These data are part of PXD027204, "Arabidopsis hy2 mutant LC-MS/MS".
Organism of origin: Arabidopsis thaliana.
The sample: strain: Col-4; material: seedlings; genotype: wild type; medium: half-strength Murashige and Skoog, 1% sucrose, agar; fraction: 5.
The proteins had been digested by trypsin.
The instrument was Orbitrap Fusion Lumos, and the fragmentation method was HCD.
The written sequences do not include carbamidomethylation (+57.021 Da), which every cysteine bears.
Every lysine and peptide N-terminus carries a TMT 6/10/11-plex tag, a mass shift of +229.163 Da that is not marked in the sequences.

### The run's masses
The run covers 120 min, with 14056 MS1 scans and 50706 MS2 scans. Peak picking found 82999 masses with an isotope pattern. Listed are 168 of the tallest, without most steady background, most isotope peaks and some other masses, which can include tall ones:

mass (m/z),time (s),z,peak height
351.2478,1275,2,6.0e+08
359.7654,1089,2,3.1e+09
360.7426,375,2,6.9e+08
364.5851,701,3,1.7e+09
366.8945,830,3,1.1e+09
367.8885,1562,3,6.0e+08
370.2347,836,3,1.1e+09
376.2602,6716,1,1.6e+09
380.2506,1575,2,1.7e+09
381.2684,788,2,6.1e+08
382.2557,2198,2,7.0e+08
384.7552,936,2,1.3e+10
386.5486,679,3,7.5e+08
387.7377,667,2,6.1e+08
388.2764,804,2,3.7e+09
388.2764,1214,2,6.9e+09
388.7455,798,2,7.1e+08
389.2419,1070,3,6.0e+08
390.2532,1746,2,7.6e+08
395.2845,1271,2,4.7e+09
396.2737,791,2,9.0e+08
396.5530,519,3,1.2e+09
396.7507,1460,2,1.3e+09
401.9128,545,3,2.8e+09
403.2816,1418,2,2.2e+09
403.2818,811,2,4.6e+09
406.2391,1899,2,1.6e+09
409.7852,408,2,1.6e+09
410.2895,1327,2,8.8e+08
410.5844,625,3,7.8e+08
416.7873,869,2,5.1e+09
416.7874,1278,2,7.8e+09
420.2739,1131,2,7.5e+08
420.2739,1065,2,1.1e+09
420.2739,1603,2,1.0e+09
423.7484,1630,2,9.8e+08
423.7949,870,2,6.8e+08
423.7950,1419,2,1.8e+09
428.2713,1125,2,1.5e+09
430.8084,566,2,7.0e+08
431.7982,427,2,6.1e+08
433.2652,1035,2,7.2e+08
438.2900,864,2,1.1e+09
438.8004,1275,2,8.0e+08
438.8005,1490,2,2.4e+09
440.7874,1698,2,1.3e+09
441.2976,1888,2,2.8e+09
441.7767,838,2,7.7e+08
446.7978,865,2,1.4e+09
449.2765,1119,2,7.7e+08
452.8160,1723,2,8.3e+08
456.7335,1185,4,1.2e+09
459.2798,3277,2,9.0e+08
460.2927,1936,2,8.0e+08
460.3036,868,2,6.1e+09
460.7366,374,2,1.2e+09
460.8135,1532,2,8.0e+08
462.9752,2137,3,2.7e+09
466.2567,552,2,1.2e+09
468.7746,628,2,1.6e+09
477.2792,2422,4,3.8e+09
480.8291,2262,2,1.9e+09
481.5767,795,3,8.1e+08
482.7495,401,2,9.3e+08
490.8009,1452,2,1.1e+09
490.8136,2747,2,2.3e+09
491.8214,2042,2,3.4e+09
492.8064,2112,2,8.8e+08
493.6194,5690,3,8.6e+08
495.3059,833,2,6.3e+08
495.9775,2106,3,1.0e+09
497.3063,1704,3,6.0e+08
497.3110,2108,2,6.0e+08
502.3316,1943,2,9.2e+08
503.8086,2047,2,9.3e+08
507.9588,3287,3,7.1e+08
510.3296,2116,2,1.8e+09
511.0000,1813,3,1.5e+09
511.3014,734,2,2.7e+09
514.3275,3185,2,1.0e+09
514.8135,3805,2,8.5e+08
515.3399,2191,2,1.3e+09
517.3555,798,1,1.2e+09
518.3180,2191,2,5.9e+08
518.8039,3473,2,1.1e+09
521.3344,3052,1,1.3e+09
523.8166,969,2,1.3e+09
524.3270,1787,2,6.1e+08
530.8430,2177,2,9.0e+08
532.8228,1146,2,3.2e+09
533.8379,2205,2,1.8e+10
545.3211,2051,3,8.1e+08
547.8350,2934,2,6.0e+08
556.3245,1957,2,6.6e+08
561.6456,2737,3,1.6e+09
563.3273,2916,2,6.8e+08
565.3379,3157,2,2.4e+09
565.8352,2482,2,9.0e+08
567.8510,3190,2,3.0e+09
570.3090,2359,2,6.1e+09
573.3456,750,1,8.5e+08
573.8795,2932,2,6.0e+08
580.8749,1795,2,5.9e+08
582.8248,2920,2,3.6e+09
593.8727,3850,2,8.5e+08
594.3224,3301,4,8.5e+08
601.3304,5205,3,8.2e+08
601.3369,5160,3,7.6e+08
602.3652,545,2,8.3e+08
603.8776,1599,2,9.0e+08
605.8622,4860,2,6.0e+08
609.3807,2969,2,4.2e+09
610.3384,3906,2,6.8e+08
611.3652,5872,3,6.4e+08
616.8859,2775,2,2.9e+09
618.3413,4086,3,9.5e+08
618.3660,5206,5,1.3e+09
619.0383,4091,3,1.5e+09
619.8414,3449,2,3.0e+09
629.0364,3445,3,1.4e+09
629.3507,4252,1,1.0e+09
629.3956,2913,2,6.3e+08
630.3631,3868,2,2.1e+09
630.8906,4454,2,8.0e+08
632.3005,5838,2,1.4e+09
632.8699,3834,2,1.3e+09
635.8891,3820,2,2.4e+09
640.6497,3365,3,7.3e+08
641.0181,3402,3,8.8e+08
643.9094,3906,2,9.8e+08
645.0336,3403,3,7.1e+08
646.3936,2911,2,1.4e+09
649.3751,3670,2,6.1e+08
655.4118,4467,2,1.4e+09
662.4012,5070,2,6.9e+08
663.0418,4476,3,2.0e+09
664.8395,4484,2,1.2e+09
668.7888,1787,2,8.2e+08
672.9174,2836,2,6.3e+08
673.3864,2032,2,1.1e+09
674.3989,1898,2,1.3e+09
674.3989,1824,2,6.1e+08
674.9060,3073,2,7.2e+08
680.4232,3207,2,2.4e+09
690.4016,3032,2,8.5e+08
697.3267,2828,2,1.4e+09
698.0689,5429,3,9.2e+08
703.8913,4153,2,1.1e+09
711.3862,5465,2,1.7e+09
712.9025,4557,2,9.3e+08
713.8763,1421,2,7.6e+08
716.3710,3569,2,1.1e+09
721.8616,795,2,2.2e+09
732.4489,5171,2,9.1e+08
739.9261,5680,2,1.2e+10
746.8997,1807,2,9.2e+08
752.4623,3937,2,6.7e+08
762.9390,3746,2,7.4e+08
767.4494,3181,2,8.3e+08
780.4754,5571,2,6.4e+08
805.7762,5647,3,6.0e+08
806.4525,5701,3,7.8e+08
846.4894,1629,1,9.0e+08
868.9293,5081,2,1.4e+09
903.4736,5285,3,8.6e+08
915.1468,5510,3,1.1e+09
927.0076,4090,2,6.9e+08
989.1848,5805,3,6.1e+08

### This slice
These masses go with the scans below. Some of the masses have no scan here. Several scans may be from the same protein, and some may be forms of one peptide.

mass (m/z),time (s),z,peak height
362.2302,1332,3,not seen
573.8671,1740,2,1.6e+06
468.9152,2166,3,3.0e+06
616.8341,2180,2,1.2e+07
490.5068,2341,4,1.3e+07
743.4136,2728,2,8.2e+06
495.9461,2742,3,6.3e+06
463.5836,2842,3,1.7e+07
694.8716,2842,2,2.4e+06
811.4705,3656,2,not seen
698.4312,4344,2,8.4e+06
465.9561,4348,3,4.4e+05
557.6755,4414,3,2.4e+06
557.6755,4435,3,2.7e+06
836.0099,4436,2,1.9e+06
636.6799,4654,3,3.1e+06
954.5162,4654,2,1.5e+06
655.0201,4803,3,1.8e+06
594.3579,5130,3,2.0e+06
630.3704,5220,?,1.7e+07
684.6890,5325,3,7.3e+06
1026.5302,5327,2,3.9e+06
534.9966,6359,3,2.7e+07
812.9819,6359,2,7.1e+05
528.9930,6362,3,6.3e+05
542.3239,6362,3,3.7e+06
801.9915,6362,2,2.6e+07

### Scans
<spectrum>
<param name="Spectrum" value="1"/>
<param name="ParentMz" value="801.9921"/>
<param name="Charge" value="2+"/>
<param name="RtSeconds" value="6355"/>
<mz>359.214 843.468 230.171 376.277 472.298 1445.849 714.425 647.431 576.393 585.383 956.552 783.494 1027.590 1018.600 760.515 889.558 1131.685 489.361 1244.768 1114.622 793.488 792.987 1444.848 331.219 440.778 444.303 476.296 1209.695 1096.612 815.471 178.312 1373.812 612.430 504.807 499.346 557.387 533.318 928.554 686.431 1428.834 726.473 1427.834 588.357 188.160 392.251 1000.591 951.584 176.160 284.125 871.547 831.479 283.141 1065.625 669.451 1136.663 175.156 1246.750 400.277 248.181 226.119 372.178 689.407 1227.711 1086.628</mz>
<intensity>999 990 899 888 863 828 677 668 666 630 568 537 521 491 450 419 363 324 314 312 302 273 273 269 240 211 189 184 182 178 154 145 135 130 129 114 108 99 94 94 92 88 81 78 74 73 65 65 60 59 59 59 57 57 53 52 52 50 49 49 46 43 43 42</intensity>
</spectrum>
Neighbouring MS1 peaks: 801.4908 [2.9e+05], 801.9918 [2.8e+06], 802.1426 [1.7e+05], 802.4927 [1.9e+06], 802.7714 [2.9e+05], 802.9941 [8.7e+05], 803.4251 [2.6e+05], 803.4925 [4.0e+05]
Ion assignments: y1 +K 376.277; y2 +L 489.361; y3 +S 576.393; y4 +A 647.431; y5 +L 760.515; y6 +E 889.558; y7 +E 1018.600; y8 +L 1131.685; y9 +L 1244.768; b1 +E 359.214; b2 +L 472.298; b3 +L 585.383; b4 +E 714.425; b5 +E 843.468; b6 +L 956.552; b7 +A 1027.590; b8 +S 1114.622; b9 +L 1227.711; y6-H2O 871.547; y7-H2O 1000.591; b8-H2O 1096.612; b9-H2O 1209.695; a1 331.219; a2 444.303; a3 557.387; a4 686.431; a5 815.471; a6 928.554; a8 1086.628; precursor-H2O++ 792.987; int. LEE 372.178; intact tag 230.171; precursor-H2O++ iso1 793.488
Best hit: ELLEELASLK
Posterior probability: 0.99
Runners-up: n/a
Source protein: hypothetical protein (AT9943_LOCUS5972, A0A7G2E8T0)

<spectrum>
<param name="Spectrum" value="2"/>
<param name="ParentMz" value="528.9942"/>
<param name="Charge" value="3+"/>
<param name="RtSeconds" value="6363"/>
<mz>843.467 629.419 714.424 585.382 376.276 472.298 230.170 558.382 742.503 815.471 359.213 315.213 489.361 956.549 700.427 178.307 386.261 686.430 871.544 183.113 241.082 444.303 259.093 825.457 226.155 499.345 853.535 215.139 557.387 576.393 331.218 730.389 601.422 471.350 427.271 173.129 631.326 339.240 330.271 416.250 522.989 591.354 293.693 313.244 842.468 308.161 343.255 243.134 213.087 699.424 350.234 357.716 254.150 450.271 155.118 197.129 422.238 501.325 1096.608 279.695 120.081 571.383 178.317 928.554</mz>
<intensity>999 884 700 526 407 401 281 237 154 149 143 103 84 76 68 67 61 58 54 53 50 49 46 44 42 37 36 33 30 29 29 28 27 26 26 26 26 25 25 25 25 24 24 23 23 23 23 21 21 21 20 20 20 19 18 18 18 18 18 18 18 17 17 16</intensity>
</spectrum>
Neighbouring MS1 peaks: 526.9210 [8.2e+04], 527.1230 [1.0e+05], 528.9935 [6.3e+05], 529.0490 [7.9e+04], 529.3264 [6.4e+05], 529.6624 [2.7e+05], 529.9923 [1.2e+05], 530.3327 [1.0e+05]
Against scan 1, this peptide measures about 18.01 Da lighter. The peaks in common include that scan's b1, b2, b3, b4, b5, b6, y1 and y2. Shifted by that mass: that scan's b8 to 1096.608, y3 to 558.382, y4 to 629.419, y5 to 742.503, y6 to 871.544.
Ion assignments: y1 +K 376.276; y2 +L 489.361; y3 +S[Dehydrated] 558.382; y3++ 279.695; y4 +A 629.419; y4++ 315.213; y5 +L 742.503; y6 +E 871.544; b1 +E 359.213; b2 +L 472.298; b3 +L 585.382; b4 +E 714.424; b5 +E 843.467; b6 +L 956.549; b8 +AS[Dehydrated] 1096.608; y2-H2O 471.350; y6-H2O 853.535; y6-H2O++ 427.271; b5-H2O 825.457; a1 331.218; a2 444.303; a3 557.387; a4 686.430; a5 815.471; a6 928.554; precursor-H2O+++ 522.989; int. S[Dehydrated]L-CO 155.118; int. S[Dehydrated]L 183.113; int. LE-CO 215.139; int. EE-H2O 241.082; int. LE 243.134; int. LAS[Dehydrated] 254.150; int. EE 259.093; intact tag 230.170
Best hit: ELLEELAS[Dehydrated]LK
Posterior probability: 0.90
Runners-up: n/a
Source protein: hypothetical protein (AT9943_LOCUS5972, A0A7G2E8T0)

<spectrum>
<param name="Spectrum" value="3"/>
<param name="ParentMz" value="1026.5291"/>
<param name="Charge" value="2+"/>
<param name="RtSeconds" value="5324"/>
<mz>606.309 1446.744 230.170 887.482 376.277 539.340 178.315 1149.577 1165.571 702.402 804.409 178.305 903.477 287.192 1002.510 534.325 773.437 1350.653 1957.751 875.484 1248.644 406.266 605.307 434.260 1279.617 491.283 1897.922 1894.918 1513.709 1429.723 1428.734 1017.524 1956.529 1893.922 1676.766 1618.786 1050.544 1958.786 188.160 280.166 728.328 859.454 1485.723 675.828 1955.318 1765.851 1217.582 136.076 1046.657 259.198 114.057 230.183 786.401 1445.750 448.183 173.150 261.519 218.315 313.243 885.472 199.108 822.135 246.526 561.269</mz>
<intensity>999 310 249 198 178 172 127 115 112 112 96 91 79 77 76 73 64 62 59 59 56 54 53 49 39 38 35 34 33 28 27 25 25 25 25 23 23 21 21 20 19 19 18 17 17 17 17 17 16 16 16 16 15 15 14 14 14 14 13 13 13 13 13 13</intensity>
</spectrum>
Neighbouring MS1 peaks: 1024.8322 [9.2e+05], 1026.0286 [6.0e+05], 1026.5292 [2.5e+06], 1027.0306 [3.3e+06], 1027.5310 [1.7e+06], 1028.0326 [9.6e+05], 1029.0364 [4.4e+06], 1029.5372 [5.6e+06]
Ion assignments: y1 +K 376.277; y2 +Y 539.340; y3 +Y 702.402; y4 +A 773.437; y5 +N 887.482; y6 +D 1002.510; y7 +F 1149.577; y8 +V 1248.644; y10 +PT 1446.744; y12 +GD 1618.786; y13 +F 1765.851; b1 +G 287.192; b2 +F 434.260; b3 +G 491.283; b4 +D 606.309; b6 +PT 804.409; b7 +V 903.477; b8 +F 1050.544; b9 +D 1165.571; b10 +N 1279.617; b11 +A 1350.653; b12 +Y 1513.709; b13 +Y 1676.766; y10-H2O 1428.734; y10-NH3 1429.723; b6-H2O 786.401; b7-H2O 885.472; a1 259.198; a2 406.266; a7 875.484; a12 1485.723; precursor-H2O++ 1017.524; int. PT 199.108; int. FDNA 448.183; imm. Y 136.076; intact tag 230.170
Best hit: GFGDPTVFDNAYYK
Posterior probability: 0.99
Runners-up: n/a
Source protein: Putative L-ascorbate peroxidase 6 (APX6, Q8GY91)

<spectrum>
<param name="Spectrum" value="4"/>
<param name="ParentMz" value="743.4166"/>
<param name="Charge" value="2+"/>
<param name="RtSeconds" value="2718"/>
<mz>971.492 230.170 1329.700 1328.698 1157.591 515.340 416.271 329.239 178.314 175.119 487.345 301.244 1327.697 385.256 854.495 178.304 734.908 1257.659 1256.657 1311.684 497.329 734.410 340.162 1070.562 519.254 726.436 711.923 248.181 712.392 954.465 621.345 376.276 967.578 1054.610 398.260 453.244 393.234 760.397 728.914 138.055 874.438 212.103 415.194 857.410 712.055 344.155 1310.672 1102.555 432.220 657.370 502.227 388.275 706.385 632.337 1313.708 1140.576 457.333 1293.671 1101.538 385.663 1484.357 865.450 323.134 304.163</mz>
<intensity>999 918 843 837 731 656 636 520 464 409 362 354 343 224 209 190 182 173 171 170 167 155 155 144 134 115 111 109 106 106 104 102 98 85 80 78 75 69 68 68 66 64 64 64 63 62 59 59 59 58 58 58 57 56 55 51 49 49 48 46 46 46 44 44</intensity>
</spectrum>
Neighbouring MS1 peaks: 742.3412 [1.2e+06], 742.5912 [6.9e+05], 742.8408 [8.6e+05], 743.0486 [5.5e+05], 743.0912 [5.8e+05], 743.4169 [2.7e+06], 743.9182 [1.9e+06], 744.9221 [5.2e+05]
Ion assignments: y1 +R 175.119; y2 +E 304.163; y4 +AG 432.220; y5 +S 519.254; y6 +I 632.337; y7 +Q 760.397; y8 +N 874.438; y9 +P 971.492; y10 +V 1070.562; y11 +S 1157.591; b1 +V 329.239; b2 +S 416.271; b3 +V 515.340; b5 +PN 726.436; b6 +Q 854.495; b7 +I 967.578; b8 +S 1054.610; y3-NH3 344.155; y4-NH3 415.194; y5-NH3 502.227; y8-NH3 857.410; y9-NH3 954.465; y11-NH3 1140.576; b2-H2O 398.260; b3-H2O 497.329; a1 301.244; a2 388.275; a3 487.345; precursor-H2O++ 734.410; precursor-NH3++ 734.908; int. PN 212.103; int. PNQ 340.162; int. PNQI 453.244; intact tag 230.170
Best hit: VSVPNQISAGER
Posterior probability: 0.99
Runners-up: n/a
Source protein: hypothetical protein (AT9943_LOCUS5972, A0A7G2E8T0)
Probably mixed in: YVEPGPGGDPIR (2+), giving y3 385.256; b3 621.345; y9 865.450; b9 1101.538; b11 1311.684

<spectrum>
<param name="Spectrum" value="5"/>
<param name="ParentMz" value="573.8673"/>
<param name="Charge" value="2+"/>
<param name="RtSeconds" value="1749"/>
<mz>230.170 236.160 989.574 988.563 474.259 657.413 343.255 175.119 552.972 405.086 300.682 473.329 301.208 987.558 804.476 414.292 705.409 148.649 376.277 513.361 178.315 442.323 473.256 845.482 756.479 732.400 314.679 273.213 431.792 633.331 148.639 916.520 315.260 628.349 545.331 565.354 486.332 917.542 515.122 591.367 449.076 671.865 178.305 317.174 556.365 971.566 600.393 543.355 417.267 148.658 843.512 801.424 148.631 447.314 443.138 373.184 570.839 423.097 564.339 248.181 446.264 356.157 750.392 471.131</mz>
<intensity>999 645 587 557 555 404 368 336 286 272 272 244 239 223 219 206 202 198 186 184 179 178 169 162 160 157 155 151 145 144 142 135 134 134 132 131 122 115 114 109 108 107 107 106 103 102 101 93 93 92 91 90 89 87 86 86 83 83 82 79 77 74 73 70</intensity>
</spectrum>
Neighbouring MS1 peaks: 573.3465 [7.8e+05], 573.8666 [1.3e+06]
Ion assignments: y1 +K 376.277; y2 +A 447.314; y4 +SG 591.367; y5 +N 705.409; y6 +V 804.476; b1 +L 343.255; b2 +V 442.323; b3 +N 556.365; a1 315.260; precursor-NH3++ 565.354; intact tag 230.170
Best hit: LVNSGAK
Posterior probability: 0.50
Runners-up: none of these (prob. 0.50)
Source protein: Putative L-ascorbate peroxidase 6 (APX6, Q8GY91), if the peptide is right
Probably mixed in: ALVSGVSQR (2+), giving y1 175.119; b2 414.292; b3 513.361; b4 600.393; y6 633.331; b5 657.413; y7 732.400; b6 756.479; b7 843.512; y8 845.482; b8 971.566

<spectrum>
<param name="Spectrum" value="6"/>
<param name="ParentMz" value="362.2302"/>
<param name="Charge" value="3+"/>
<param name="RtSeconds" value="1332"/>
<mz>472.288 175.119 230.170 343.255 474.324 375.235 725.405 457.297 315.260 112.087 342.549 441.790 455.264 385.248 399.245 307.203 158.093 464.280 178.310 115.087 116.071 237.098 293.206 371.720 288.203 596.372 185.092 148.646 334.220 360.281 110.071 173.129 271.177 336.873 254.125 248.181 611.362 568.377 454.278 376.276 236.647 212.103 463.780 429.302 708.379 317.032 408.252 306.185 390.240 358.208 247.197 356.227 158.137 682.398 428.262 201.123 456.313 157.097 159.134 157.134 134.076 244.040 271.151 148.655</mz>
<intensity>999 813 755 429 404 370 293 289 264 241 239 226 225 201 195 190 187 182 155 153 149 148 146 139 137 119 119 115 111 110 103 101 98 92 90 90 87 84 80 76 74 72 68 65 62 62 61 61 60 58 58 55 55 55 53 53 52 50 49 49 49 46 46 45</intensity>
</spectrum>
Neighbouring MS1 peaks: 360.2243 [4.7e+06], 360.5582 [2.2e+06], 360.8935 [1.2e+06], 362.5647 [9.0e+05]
Ion assignments: y1 +R 175.119; y2 +I 288.203; y3 +S 375.235; y4 +P 472.288; y4++ 236.647; y6++ +NR 371.720; b1 +L 343.255; b2 +N 457.297; b3++ +R 307.203; b5++ +PS 399.245; y1-NH3 158.093; y2-NH3 271.177; y3-NH3 358.208; y4-H2O 454.278; y4-NH3 455.264; y5-NH3 611.362; y5-NH3++ 306.185; y6-NH3 725.405; b3-NH3 596.372; b5-H2O++ 390.240; a1 315.260; a2 429.302; precursor-H2O+++ 356.227; int. PS-CO 157.097; int. SI-CO 173.129; int. PS 185.092; int. SI 201.123; int. NR 271.151; imm. R-NH3 112.087; intact tag 230.170
Best hit: LNRPSIR
Posterior probability: 0.99
Runners-up: n/a
Source protein: hypothetical protein (AT9943_LOCUS5972, A0A7G2E8T0)

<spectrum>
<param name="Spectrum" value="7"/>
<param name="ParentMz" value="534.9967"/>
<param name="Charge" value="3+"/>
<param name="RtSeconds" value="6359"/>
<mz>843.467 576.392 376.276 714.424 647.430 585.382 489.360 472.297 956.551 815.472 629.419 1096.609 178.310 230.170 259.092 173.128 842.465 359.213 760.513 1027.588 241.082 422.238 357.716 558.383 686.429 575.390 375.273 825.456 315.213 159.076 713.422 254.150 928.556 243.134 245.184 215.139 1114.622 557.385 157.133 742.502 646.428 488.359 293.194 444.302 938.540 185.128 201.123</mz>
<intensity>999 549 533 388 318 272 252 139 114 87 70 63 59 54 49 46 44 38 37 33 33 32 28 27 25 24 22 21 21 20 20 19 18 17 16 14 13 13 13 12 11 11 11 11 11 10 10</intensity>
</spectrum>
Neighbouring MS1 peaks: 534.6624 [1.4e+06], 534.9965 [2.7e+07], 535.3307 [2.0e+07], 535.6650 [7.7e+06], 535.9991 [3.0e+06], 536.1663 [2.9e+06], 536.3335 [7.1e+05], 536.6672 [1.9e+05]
The same neutral mass as scan 1, at another charge and at about the same time. Shared peaks include that scan's b6, b7, b8, y1, y2, y3, y4 and y5.
Ion assignments: y1 +K 376.276; y2 +L 489.360; y2++ 245.184; y3 +S 576.392; y4 +A 647.430; y5 +L 760.513; b1 +E 359.213; b2 +L 472.297; b3 +L 585.382; b4 +E 714.424; b5 +E 843.467; b6 +L 956.551; b7 +A 1027.588; b8 +S 1114.622; y3-H2O 558.383; y4-H2O 629.419; y4-H2O++ 315.213; y5-H2O 742.502; b5-H2O 825.456; b6-H2O 938.540; b8-H2O 1096.609; a2 444.302; a3 557.385; a4 686.429; a5 815.472; a6 928.556; int. LA-CO 157.133; int. AS 159.076; int. SL-CO 173.128; int. LA 185.128; int. SL 201.123; int. LE-CO 215.139; int. EE-H2O 241.082; int. LE 243.134; int. EE 259.092; intact tag 230.170
Best hit: ELLEELASLK
Posterior probability: 0.99
Runners-up: n/a
Source protein: hypothetical protein (AT9943_LOCUS5972, A0A7G2E8T0)

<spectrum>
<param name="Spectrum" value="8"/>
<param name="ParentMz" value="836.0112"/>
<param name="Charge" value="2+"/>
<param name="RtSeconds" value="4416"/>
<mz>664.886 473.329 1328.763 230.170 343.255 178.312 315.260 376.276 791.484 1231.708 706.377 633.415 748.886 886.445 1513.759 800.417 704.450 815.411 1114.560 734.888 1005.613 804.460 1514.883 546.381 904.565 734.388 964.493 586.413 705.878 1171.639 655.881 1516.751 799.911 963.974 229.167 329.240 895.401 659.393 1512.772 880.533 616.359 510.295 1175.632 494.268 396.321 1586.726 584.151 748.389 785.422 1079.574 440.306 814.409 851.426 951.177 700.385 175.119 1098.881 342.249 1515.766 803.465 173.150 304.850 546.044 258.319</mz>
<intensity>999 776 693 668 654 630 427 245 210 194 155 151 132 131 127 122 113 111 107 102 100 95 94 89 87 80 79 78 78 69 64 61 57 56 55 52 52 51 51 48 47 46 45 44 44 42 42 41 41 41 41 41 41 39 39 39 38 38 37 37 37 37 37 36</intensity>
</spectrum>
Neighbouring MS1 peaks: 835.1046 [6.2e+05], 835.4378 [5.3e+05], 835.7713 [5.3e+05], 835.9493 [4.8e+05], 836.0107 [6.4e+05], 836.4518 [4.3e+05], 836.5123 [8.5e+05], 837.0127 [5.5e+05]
Ion assignments: y1 +K 376.276; y3 +GL 546.381; y4 +S 633.415; y5 +A 704.450; y6 +S 791.484; y7 +L 904.565; y8 +T 1005.613; y10 +PE 1231.708; y10++ 616.359; y11 +P 1328.763; y11++ 664.886; b1 +L 343.255; b2 +P 440.306; b6 880.533; y11-H2O++ 655.881; a1 315.260; intact tag 230.170
Best hit: LPPETLSASGLK
Posterior probability: 0.99
Runners-up: n/a
Source protein: Putative L-ascorbate peroxidase 6 (APX6, Q8GY91)

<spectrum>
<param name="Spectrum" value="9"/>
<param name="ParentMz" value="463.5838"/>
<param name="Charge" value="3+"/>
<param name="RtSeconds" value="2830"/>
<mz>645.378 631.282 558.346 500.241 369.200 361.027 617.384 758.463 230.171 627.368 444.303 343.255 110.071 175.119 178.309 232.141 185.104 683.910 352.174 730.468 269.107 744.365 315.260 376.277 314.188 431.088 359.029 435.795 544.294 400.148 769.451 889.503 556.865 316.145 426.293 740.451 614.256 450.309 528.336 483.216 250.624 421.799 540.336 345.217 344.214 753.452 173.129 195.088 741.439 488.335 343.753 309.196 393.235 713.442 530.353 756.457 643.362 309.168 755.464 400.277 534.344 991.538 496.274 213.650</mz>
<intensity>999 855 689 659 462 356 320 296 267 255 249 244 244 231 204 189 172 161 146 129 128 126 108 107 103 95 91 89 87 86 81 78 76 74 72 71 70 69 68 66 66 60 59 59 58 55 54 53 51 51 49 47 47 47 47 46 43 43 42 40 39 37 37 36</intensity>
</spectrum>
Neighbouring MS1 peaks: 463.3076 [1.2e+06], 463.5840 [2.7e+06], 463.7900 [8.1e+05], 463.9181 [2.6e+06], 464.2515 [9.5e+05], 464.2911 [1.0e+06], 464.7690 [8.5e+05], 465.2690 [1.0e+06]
Ion assignments: y1 +R 175.119; y2 +G 232.141; y3 +H 369.200; y3++ 185.104; y4 +M 500.241; y4++ 250.624; y5 +M 631.282; y5++ 316.145; y6 +L 744.365; b1 +L 343.255; b2 +T 444.303; b3 +N 558.346; b4 +S 645.378; b5 +L 758.463; b6 +M 889.503; y3-NH3 352.174; y4-NH3 483.216; y5-NH3 614.256; b2-H2O 426.293; b3-H2O 540.336; b4-H2O 627.368; b5-H2O 740.451; b5-NH3 741.439; a1 315.260; a3 530.353; a4 617.384; a5 730.468; int. HG 195.088; int. MH 269.107; int. MMH 400.148; imm. H 110.071; intact tag 230.171
Best hit: LTNSLMMHGR
Posterior probability: 0.99
Runners-up: n/a
Source protein: Small ribosomal subunit protein uS7z (RPS5A, Q9ZUT9) (or a close relative)

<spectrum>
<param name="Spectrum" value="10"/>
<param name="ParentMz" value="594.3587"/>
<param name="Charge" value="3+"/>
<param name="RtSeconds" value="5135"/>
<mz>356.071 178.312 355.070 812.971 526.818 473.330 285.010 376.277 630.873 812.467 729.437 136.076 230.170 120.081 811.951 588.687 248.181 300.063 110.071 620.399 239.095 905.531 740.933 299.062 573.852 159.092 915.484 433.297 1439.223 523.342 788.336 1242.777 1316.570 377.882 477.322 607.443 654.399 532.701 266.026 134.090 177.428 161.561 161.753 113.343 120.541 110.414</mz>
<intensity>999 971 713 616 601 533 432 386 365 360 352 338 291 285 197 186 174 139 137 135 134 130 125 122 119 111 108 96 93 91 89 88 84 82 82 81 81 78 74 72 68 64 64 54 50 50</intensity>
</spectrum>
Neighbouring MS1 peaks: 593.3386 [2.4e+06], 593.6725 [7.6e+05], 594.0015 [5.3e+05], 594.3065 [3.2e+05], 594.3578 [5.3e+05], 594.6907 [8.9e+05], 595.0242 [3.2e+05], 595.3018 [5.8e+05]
Ion assignments: -
Best hit: not identified

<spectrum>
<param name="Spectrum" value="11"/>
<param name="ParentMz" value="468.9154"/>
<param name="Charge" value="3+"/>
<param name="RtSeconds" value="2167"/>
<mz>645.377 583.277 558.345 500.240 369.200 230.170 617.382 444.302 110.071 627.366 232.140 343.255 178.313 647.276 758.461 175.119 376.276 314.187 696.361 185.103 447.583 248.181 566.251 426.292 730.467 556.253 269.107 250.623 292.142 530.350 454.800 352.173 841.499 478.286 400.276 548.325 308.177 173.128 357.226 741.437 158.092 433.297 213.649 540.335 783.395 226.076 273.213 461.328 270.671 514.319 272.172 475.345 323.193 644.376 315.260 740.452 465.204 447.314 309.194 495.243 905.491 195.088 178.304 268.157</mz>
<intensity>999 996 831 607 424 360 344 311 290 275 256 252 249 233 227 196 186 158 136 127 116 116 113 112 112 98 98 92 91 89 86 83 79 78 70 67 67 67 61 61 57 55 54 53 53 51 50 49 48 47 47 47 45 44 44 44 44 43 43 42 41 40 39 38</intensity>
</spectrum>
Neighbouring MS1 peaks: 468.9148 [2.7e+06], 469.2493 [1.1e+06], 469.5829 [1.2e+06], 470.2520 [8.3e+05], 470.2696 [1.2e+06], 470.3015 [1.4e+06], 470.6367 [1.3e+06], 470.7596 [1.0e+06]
Compared with scan 9, the neutral mass is about 15.99 Da heavier. Shared peaks include that scan's b4, b5, y1, y2, y3, y3++, y4 and y4++. Shifted by that mass: that scan's b6 to 905.491, y5 to 647.276.
Ion assignments: y1 +R 175.119; y2 +G 232.140; y3 +H 369.200; y3++ 185.103; y4 +M 500.240; y4++ 250.623; y5 +M[Oxidation] 647.276; b1 +L 343.255; b2 +T 444.302; b3 +N 558.345; b4 +S 645.377; b5 +L 758.461; b6 +M[Oxidation] 905.491; y1-NH3 158.092; y3-NH3 352.173; y5-CH4SO 583.277; y6-CH4SO 696.361; y7-CH4SO 783.395; b2-H2O 426.292; b3-H2O 540.335; b4-H2O 627.366; b5-H2O 740.452; b5-NH3 741.437; b6-CH4SO 841.499; a1 315.260; a3 530.350; a4 617.382; a5 730.467; precursor-CH4SO+++ 447.583; int. HG 195.088; int. MH 269.107; imm. H 110.071; intact tag 230.170
Best hit: LTNSLM[Oxidation]MHGR
Posterior probability: 0.99
Runners-up: n/a
Source protein: Small ribosomal subunit protein uS7z (RPS5A, Q9ZUT9) (or a close relative)

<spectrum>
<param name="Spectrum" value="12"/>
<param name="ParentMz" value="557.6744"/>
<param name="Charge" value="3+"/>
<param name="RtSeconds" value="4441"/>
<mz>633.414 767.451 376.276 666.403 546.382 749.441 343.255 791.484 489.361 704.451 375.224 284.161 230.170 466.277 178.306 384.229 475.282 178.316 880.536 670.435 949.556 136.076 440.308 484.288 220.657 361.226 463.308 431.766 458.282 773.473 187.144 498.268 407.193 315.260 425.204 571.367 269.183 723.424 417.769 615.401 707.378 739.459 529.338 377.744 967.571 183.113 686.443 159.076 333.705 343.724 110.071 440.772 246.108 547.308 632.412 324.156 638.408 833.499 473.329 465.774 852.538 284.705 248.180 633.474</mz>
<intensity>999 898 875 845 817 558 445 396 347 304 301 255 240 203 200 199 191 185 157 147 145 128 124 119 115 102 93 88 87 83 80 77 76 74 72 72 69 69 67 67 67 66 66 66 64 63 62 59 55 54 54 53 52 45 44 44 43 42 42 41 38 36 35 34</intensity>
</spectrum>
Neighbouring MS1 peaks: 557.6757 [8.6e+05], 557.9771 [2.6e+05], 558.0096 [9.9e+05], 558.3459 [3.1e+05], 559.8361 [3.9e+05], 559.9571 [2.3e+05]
The same neutral mass as scan 8, at another charge and at about the same time. Recurring here: scan 8's b1, b2, b6, y1, y3, y4, y5 and y6.
Ion assignments: y1 +K 376.276; y2 +L 489.361; y3 +G 546.382; y4 +S 633.414; y5 +A 704.451; y6 +S 791.484; b1 +L 343.255; b2 +P 440.308; b4 +PE 666.403; b5 +T 767.451; b6 +L 880.536; b7 +S 967.571; y4-H2O 615.401; y5-H2O 686.443; y5-H2O++ 343.724; y6-H2O 773.473; b5-H2O 749.441; b7-H2O 949.556; a1 315.260; a4 638.408; a5 739.459; a6 852.538; int. SA 159.076; int. SAS 246.108; int. PPE 324.156; int. PPET 425.204; intact tag 230.170
Best hit: LPPETLSASGLK
Posterior probability: 0.99
Runners-up: n/a
Source protein: Putative L-ascorbate peroxidase 6 (APX6, Q8GY91)

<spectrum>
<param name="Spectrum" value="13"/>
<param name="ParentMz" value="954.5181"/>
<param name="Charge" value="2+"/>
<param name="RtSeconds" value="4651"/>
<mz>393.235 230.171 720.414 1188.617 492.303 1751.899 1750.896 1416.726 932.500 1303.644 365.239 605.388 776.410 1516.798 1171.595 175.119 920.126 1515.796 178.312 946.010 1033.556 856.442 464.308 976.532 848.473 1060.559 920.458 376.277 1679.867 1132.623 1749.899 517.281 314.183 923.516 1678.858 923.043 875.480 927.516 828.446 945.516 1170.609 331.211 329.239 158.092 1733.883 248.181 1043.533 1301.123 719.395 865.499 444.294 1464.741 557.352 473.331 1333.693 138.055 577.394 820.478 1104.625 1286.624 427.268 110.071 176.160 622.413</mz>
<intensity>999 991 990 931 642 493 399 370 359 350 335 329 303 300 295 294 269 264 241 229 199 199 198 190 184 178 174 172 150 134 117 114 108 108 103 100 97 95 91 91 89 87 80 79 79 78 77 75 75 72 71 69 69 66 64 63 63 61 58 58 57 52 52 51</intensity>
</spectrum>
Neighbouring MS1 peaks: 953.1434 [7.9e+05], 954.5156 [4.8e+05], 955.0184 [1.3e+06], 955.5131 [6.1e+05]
Ion assignments: y1 +R 175.119; y3 +GV 331.211; y4 +I 444.294; y7 +GSM 719.395; y8 +G 776.410; y9 +V 875.480; y10 +G 932.500; y11 +Q 1060.559; y12 +Q 1188.617; y13 +D 1303.644; y14 +L 1416.726; y15 +V 1515.796; b1 +Y 393.235; b2 +V 492.303; b3 +L 605.388; b4 +D 720.414; b5 +Q 848.473; b6 +Q 976.532; b7 +G 1033.556; b8 +V 1132.623; b11 +GGS 1333.693; b12 +M 1464.741; y1-NH3 158.092; y3-NH3 314.183; y4-NH3 427.268; y11-NH3 1043.533; y12-H2O 1170.609; y12-NH3 1171.595; y13-NH3 1286.624; a1 365.239; a2 464.308; a3 577.394; a5 820.478; a8 1104.625; precursor-H2O++ 945.516; precursor-NH3++ 946.010; intact tag 230.171; y15 iso1 1516.798
Best hit: YVLDQQGVGGSMIGVR
Posterior probability: 0.99
Runners-up: n/a
Source protein: hypothetical protein (AT9943_LOCUS7852, A0A7G2EEC1)

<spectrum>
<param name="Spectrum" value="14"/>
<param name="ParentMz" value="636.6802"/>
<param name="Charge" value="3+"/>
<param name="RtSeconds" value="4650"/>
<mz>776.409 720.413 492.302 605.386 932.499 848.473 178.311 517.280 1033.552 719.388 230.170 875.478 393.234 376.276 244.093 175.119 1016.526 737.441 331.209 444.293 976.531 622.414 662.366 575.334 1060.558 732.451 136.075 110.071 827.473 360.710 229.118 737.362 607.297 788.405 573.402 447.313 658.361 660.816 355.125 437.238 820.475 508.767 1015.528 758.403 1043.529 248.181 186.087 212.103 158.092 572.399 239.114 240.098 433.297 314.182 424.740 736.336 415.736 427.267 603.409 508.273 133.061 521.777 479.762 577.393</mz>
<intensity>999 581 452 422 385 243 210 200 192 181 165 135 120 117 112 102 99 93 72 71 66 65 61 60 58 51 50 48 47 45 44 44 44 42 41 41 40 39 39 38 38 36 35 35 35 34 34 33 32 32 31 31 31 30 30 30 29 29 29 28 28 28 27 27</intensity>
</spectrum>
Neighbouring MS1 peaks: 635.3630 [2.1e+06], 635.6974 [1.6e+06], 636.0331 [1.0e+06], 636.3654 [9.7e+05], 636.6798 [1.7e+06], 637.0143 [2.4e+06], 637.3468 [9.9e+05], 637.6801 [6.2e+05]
Same neutral mass as scan 13, at another charge and at about the same time. Recurring here: that scan's y1, y3, y4, y7, y8, y9, y10 and y11.
Ion assignments: y1 +R 175.119; y3 +GV 331.209; y4 +I 444.293; y5 +M 575.334; y6 +S 662.366; y7 +G 719.388; y8 +G 776.409; y9 +V 875.478; y10 +G 932.499; y11 +Q 1060.558; y15++ 758.403; b1 +Y 393.234; b2 +V 492.302; b3 +L 605.386; b4 +D 720.413; b5 +Q 848.473; b6 +Q 976.531; b7 +G 1033.552; y1-NH3 158.092; y3-NH3 314.182; y4-NH3 427.267; y11-NH3 1043.529; y11-H2O++ 521.777; b7-NH3 1016.526; a3 577.393; a5 820.475; int. QG 186.087; int. LD 229.118; int. DQ 244.093; imm. Y 136.075; intact tag 230.170
Best hit: YVLDQQGVGGSMIGVR
Posterior probability: 0.99
Runners-up: n/a
Source protein: hypothetical protein (AT9943_LOCUS7852, A0A7G2EEC1)

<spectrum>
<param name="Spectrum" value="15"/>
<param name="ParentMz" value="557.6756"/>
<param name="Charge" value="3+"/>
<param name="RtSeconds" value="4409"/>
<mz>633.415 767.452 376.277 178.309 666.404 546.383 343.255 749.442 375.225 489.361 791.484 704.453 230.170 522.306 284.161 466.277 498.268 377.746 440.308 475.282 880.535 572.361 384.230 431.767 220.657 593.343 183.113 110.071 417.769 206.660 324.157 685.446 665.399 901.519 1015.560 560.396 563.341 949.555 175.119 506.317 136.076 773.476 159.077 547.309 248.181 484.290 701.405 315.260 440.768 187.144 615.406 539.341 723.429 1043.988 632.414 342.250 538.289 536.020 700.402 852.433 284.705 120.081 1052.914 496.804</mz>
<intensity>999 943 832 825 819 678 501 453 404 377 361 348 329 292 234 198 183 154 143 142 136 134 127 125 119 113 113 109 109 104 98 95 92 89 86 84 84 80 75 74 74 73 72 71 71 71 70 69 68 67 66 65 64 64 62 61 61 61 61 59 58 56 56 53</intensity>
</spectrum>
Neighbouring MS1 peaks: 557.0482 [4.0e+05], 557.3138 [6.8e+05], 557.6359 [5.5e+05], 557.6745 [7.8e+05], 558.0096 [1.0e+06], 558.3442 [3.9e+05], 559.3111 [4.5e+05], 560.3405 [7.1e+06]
The same neutral mass as scan 8, at another charge and at about the same time. Recurring here: scan 8's b1, b2, b6, y1, y3, y4, y5 and y6.
Ion assignments: y1 +K 376.277; y2 +L 489.361; y3 +G 546.383; y4 +S 633.415; y5 +A 704.453; y6 +S 791.484; b1 +L 343.255; b2 +P 440.308; b4 +PE 666.404; b5 +T 767.452; b6 +L 880.535; y4-H2O 615.406; y6-H2O 773.476; b5-H2O 749.442; b7-H2O 949.555; a1 315.260; int. SA 159.077; int. PPE 324.157; int. PPETL 538.289; intact tag 230.170
Best hit: LPPETLSASGLK
Posterior probability: 0.99
Runners-up: n/a
Source protein: Putative L-ascorbate peroxidase 6 (APX6, Q8GY91)

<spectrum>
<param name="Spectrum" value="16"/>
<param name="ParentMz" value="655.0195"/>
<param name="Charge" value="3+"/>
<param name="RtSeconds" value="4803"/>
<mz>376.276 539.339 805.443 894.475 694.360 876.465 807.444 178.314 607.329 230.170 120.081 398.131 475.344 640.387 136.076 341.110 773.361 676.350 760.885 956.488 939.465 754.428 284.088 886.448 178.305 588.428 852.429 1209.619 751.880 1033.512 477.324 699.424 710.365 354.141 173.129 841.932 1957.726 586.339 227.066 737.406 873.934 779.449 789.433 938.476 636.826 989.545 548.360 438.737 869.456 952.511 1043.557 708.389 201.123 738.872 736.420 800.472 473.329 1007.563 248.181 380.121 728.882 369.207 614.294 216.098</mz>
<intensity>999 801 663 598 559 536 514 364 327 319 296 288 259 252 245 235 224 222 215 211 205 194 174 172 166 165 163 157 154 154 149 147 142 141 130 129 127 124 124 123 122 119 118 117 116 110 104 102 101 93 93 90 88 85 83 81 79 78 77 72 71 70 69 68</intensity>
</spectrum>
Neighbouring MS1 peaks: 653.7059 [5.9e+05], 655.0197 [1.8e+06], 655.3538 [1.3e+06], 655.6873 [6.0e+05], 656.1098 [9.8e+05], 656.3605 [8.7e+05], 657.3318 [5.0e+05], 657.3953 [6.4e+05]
Ion assignments: y1 +K 376.276; y2 +Y 539.339; y3 +T 640.387; y4 +N 754.428; y5 +D 869.456; y6 +S 956.488; b3 +TFE 607.329; b4 +S 694.360; b5 +L 807.444; b6 +S 894.475; b7 +L 1007.563; b9 +SD 1209.619; y4-H2O 736.420; y4-NH3 737.406; y4-NH3++ 369.207; y5-NH3 852.429; y6-H2O 938.476; y6-NH3 939.465; b4-H2O 676.350; b5-H2O 789.433; b6-H2O 876.465; b7-H2O 989.545; a5 779.449; int. SL-CO 173.129; int. SL 201.123; int. NT 216.098; imm. F 120.081; imm. Y 136.076; intact tag 230.170
Best hit: TFESLSLSDNTYK
Posterior probability: 0.99
Runners-up: n/a
Source protein: DEAD-box ATP-dependent RNA helicase 27 (RH27, Q9SB89)

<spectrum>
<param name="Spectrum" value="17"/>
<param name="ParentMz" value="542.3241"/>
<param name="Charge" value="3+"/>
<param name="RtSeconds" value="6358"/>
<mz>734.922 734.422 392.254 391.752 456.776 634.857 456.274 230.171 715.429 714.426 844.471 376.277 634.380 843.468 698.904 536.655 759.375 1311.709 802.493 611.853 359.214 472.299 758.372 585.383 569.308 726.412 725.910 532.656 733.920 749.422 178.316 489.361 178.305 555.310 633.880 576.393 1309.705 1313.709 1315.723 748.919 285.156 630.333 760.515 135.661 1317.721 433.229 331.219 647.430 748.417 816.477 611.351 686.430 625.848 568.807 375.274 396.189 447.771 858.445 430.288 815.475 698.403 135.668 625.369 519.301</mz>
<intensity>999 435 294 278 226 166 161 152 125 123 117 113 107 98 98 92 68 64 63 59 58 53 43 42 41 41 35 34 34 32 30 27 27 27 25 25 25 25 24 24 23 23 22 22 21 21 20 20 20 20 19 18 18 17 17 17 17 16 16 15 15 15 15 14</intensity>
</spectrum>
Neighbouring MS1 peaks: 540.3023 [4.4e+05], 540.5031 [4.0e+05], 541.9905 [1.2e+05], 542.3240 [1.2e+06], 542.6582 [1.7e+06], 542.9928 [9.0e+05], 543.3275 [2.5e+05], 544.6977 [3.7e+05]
Relative to scan 1, this peptide measures about 21.98 Da heavier. Shared peaks include that scan's b2, b3, b4, y1, y2, y3, y4 and y5.
Ion assignments: y1 +K 376.277; y2 +L 489.361; y3 +S 576.393; y4 +A 647.430; y5 +L 760.515; y6++ +E[Cation:Na] 456.274; y9++ +LLE 633.880; b1 +E 359.214; b2 +L 472.299; b3 +L 585.383; b4 +E 714.426; y9-NH3++ 625.369; a1 331.219; a4 686.430; intact tag 230.171
Best hit: ELLEELASLK with a sodium ion in place of a proton (+21.982 Da); the site is not settled
Posterior probability: 0.90
Runners-up: n/a
Source protein: hypothetical protein (AT9943_LOCUS5972, A0A7G2E8T0)

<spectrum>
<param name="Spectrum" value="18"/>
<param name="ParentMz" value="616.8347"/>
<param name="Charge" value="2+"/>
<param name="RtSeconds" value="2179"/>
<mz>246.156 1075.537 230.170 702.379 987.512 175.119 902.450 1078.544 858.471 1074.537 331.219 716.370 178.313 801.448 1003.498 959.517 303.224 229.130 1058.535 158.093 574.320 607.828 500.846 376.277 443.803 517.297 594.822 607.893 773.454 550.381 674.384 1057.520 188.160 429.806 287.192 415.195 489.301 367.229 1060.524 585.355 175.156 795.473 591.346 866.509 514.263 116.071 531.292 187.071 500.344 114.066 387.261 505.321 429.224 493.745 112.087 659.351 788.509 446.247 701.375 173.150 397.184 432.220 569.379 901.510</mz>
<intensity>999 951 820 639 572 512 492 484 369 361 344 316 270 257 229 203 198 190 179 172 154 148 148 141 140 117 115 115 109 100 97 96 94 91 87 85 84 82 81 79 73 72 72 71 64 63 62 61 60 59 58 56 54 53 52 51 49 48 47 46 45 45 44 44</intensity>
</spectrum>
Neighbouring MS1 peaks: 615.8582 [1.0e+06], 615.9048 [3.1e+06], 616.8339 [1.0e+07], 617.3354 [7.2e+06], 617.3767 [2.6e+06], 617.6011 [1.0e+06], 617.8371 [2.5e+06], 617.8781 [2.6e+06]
Ion assignments: y1 +R 175.119; y2 +A 246.156; y4 +GE 432.220; y5 +V 531.292; y6 +Q 659.351; y7 +G 716.370; y8 +W 902.450; b1 +T 331.219; b2 +W 517.297; b3 +G 574.320; b4 +Q 702.379; b5 +V 801.448; b6 +G 858.471; b7 +E 987.512; y1-NH3 158.093; y2-NH3 229.130; y4-NH3 415.195; y5-NH3 514.263; a1 303.224; a2 489.301; a4 674.384; a5 773.454; a7 959.517; precursor-H2O++ 607.828; int. GE 187.071; imm. R-NH3 112.087; intact tag 230.170
Best hit: TWGQVGEAR
Posterior probability: 0.99
Runners-up: n/a
Source protein: Chaperone protein dnaJ 13 (ATJ13, Q39079)

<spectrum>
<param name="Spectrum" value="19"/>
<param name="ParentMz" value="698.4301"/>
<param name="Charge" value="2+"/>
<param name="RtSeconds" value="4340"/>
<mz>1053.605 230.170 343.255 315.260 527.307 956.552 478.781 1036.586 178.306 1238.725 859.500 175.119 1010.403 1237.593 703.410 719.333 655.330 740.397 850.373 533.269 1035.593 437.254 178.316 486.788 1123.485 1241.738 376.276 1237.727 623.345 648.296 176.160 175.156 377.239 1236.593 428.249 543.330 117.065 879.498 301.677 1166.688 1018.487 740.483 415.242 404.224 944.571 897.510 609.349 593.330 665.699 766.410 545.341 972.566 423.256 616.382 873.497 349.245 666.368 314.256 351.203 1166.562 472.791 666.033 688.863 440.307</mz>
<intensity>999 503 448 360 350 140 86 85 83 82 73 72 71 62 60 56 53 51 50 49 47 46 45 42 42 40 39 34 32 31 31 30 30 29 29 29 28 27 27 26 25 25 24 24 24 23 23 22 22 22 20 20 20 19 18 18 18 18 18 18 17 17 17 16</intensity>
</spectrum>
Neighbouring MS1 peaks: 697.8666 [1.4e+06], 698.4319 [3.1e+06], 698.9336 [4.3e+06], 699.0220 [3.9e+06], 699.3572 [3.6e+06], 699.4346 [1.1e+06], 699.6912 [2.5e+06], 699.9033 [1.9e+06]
Ion assignments: y1 +R 175.119; y5 545.341; y6 +A 616.382; y7 +S 703.410; y9 +GV 859.500; y10 +P 956.552; y10++ 478.781; y11 +P 1053.605; y11++ 527.307; b1 +I 343.255; b2 +P 440.307; y11-H2O 1035.593; y11-NH3 1036.586; a1 315.260; int. PPGV 351.203; intact tag 230.170
Best hit: IPPGVSAGSILR
Posterior probability: 0.99
Runners-up: n/a
Source protein: hypothetical protein (AT9943_LOCUS5972, A0A7G2E8T0)

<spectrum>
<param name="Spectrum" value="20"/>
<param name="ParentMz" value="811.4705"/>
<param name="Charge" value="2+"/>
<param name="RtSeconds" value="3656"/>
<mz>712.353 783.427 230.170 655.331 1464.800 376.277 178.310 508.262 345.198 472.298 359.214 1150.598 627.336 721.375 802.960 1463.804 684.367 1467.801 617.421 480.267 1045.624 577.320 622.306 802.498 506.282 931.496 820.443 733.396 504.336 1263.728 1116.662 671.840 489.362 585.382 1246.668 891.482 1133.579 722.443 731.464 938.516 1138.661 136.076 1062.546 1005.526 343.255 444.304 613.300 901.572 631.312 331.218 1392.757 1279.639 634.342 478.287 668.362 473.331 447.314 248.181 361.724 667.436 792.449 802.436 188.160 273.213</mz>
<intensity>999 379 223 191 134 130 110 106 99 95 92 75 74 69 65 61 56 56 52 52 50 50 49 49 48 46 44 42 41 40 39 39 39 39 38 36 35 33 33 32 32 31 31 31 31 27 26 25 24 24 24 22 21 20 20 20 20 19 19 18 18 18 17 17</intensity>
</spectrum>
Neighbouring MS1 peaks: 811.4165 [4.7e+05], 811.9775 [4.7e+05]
Ion assignments: y1 +K 376.277; y2 +L 489.362; y4 +GA 617.421; y5 +N 731.464; y6 +A 802.498; y7 +V 901.572; y9 +GS 1045.624; y10 +A 1116.662; y11 +F 1263.728; b1 +E 359.214; b2 +F 506.282; b3 +A 577.320; b4 +G 634.342; b5 +S 721.375; b6 +V 820.443; b7 +A 891.482; b8 +N 1005.526; b9 +G 1062.546; b10 +A 1133.579; b11 +L 1246.668; b6-H2O 802.436; a1 331.218; a2 478.287; a6 792.449; precursor-NH3++ 802.960; intact tag 230.170
Best hit: EFAGSVANGALK
Posterior probability: 0.99
Runners-up: n/a
Source protein: hypothetical protein (AT9943_LOCUS5972, A0A7G2E8T0)

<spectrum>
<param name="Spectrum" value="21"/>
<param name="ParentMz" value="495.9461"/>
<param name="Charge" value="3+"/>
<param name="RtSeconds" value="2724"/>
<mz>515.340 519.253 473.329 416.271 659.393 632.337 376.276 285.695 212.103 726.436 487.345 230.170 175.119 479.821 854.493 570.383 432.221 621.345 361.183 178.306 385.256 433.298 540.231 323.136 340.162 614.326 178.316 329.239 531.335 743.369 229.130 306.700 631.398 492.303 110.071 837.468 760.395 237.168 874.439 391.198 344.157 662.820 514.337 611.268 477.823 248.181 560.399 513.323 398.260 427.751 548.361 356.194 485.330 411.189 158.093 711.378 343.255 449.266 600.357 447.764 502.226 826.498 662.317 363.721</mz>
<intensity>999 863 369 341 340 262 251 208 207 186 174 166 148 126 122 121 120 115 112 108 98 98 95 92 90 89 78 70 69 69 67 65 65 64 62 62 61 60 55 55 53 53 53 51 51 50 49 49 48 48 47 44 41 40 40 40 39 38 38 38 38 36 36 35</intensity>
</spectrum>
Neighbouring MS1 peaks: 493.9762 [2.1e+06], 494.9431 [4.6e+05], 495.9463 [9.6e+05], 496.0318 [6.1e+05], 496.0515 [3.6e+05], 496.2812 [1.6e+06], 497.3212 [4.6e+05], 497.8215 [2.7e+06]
The same neutral mass as scan 4, in a different charge state and at about the same time. Shared peaks include that scan's b5, b6, y1, y4, y5, y6, y7 and y8.
Ion assignments: y1 +R 175.119; y3 +GE 361.183; y4 +A 432.221; y5 +S 519.253; y6 +I 632.337; y7 +Q 760.395; y8 +N 874.439; b1 +V 329.239; b2 +S 416.271; b3 +V 515.340; b5 +PN 726.436; b6 +Q 854.493; y1-NH3 158.093; y3-NH3 344.157; y5-NH3 502.226; y6-H2O 614.326; y7-NH3 743.369; b2-H2O 398.260; b6-NH3 837.468; a3 487.345; a6 826.498; int. PN 212.103; int. PNQ 340.162; int. NQI 356.194; intact tag 230.170
Best hit: VSVPNQISAGER
Posterior probability: 0.99
Runners-up: n/a
Source protein: hypothetical protein (AT9943_LOCUS5972, A0A7G2E8T0)

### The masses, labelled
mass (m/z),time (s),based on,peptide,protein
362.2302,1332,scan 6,LNRPSIR,hypothetical protein (A0A7G2E8T0)
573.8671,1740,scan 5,LVNSGAK (uncertain),"APX6, if the peptide is right"
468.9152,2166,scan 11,LTNSLM[Oxidation]MHGR,RPS5A (or a close relative)
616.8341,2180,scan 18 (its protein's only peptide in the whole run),TWGQVGEAR,ATJ13 (rests on one peptide)
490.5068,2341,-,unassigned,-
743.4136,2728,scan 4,VSVPNQISAGER,hypothetical protein (A0A7G2E8T0)
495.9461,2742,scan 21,VSVPNQISAGER,hypothetical protein (A0A7G2E8T0)
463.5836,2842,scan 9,LTNSLMMHGR,RPS5A (or a close relative)
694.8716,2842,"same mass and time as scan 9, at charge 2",LTNSLMMHGR,RPS5A (or a close relative)
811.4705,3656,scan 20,EFAGSVANGALK,hypothetical protein (A0A7G2E8T0)
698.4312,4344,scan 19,IPPGVSAGSILR,hypothetical protein (A0A7G2E8T0)
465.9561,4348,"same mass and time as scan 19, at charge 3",IPPGVSAGSILR,hypothetical protein (A0A7G2E8T0)
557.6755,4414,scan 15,LPPETLSASGLK,APX6
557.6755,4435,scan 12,LPPETLSASGLK,APX6
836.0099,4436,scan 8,LPPETLSASGLK,APX6
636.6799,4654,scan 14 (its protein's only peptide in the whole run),YVLDQQGVGGSMIGVR,hypothetical protein (A0A7G2EEC1) (rests on one peptide)
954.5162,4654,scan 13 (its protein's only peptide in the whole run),YVLDQQGVGGSMIGVR,hypothetical protein (A0A7G2EEC1) (rests on one peptide)
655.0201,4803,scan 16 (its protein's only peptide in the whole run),TFESLSLSDNTYK,RH27 (rests on one peptide)
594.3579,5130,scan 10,unassigned,-
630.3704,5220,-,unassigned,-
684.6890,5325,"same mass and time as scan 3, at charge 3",GFGDPTVFDNAYYK,APX6
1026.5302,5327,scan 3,GFGDPTVFDNAYYK,APX6
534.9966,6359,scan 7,ELLEELASLK,hypothetical protein (A0A7G2E8T0)
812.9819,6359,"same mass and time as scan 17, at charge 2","ELLEELASLK, carrying a sodium ion in place of a proton (+21.982 Da) at an undetermined site",hypothetical protein (A0A7G2E8T0)
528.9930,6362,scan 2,ELLEELAS[Dehydrated]LK,hypothetical protein (A0A7G2E8T0)
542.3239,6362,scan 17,ELLEELASLK + a sodium ion in place of a proton (+21.982 Da) (site open),hypothetical protein (A0A7G2E8T0)
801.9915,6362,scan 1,ELLEELASLK,hypothetical protein (A0A7G2E8T0)

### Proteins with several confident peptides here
- Scans 1, 2, 4, 6, 7, 17, 19, 20 and 21: 5 peptides of hypothetical protein (AT9943_LOCUS5972, A0A7G2E8T0). These scans cover residues 303-314, 400-406, 415-436 and 488-499 of its 505 residues.
- Scans 3, 8, 12 and 15: 2 peptides of Putative L-ascorbate peroxidase 6 (APX6, Q8GY91). These scans cover residues 213-224 and 250-263 of its 329 residues. Scan 5 may belong here too.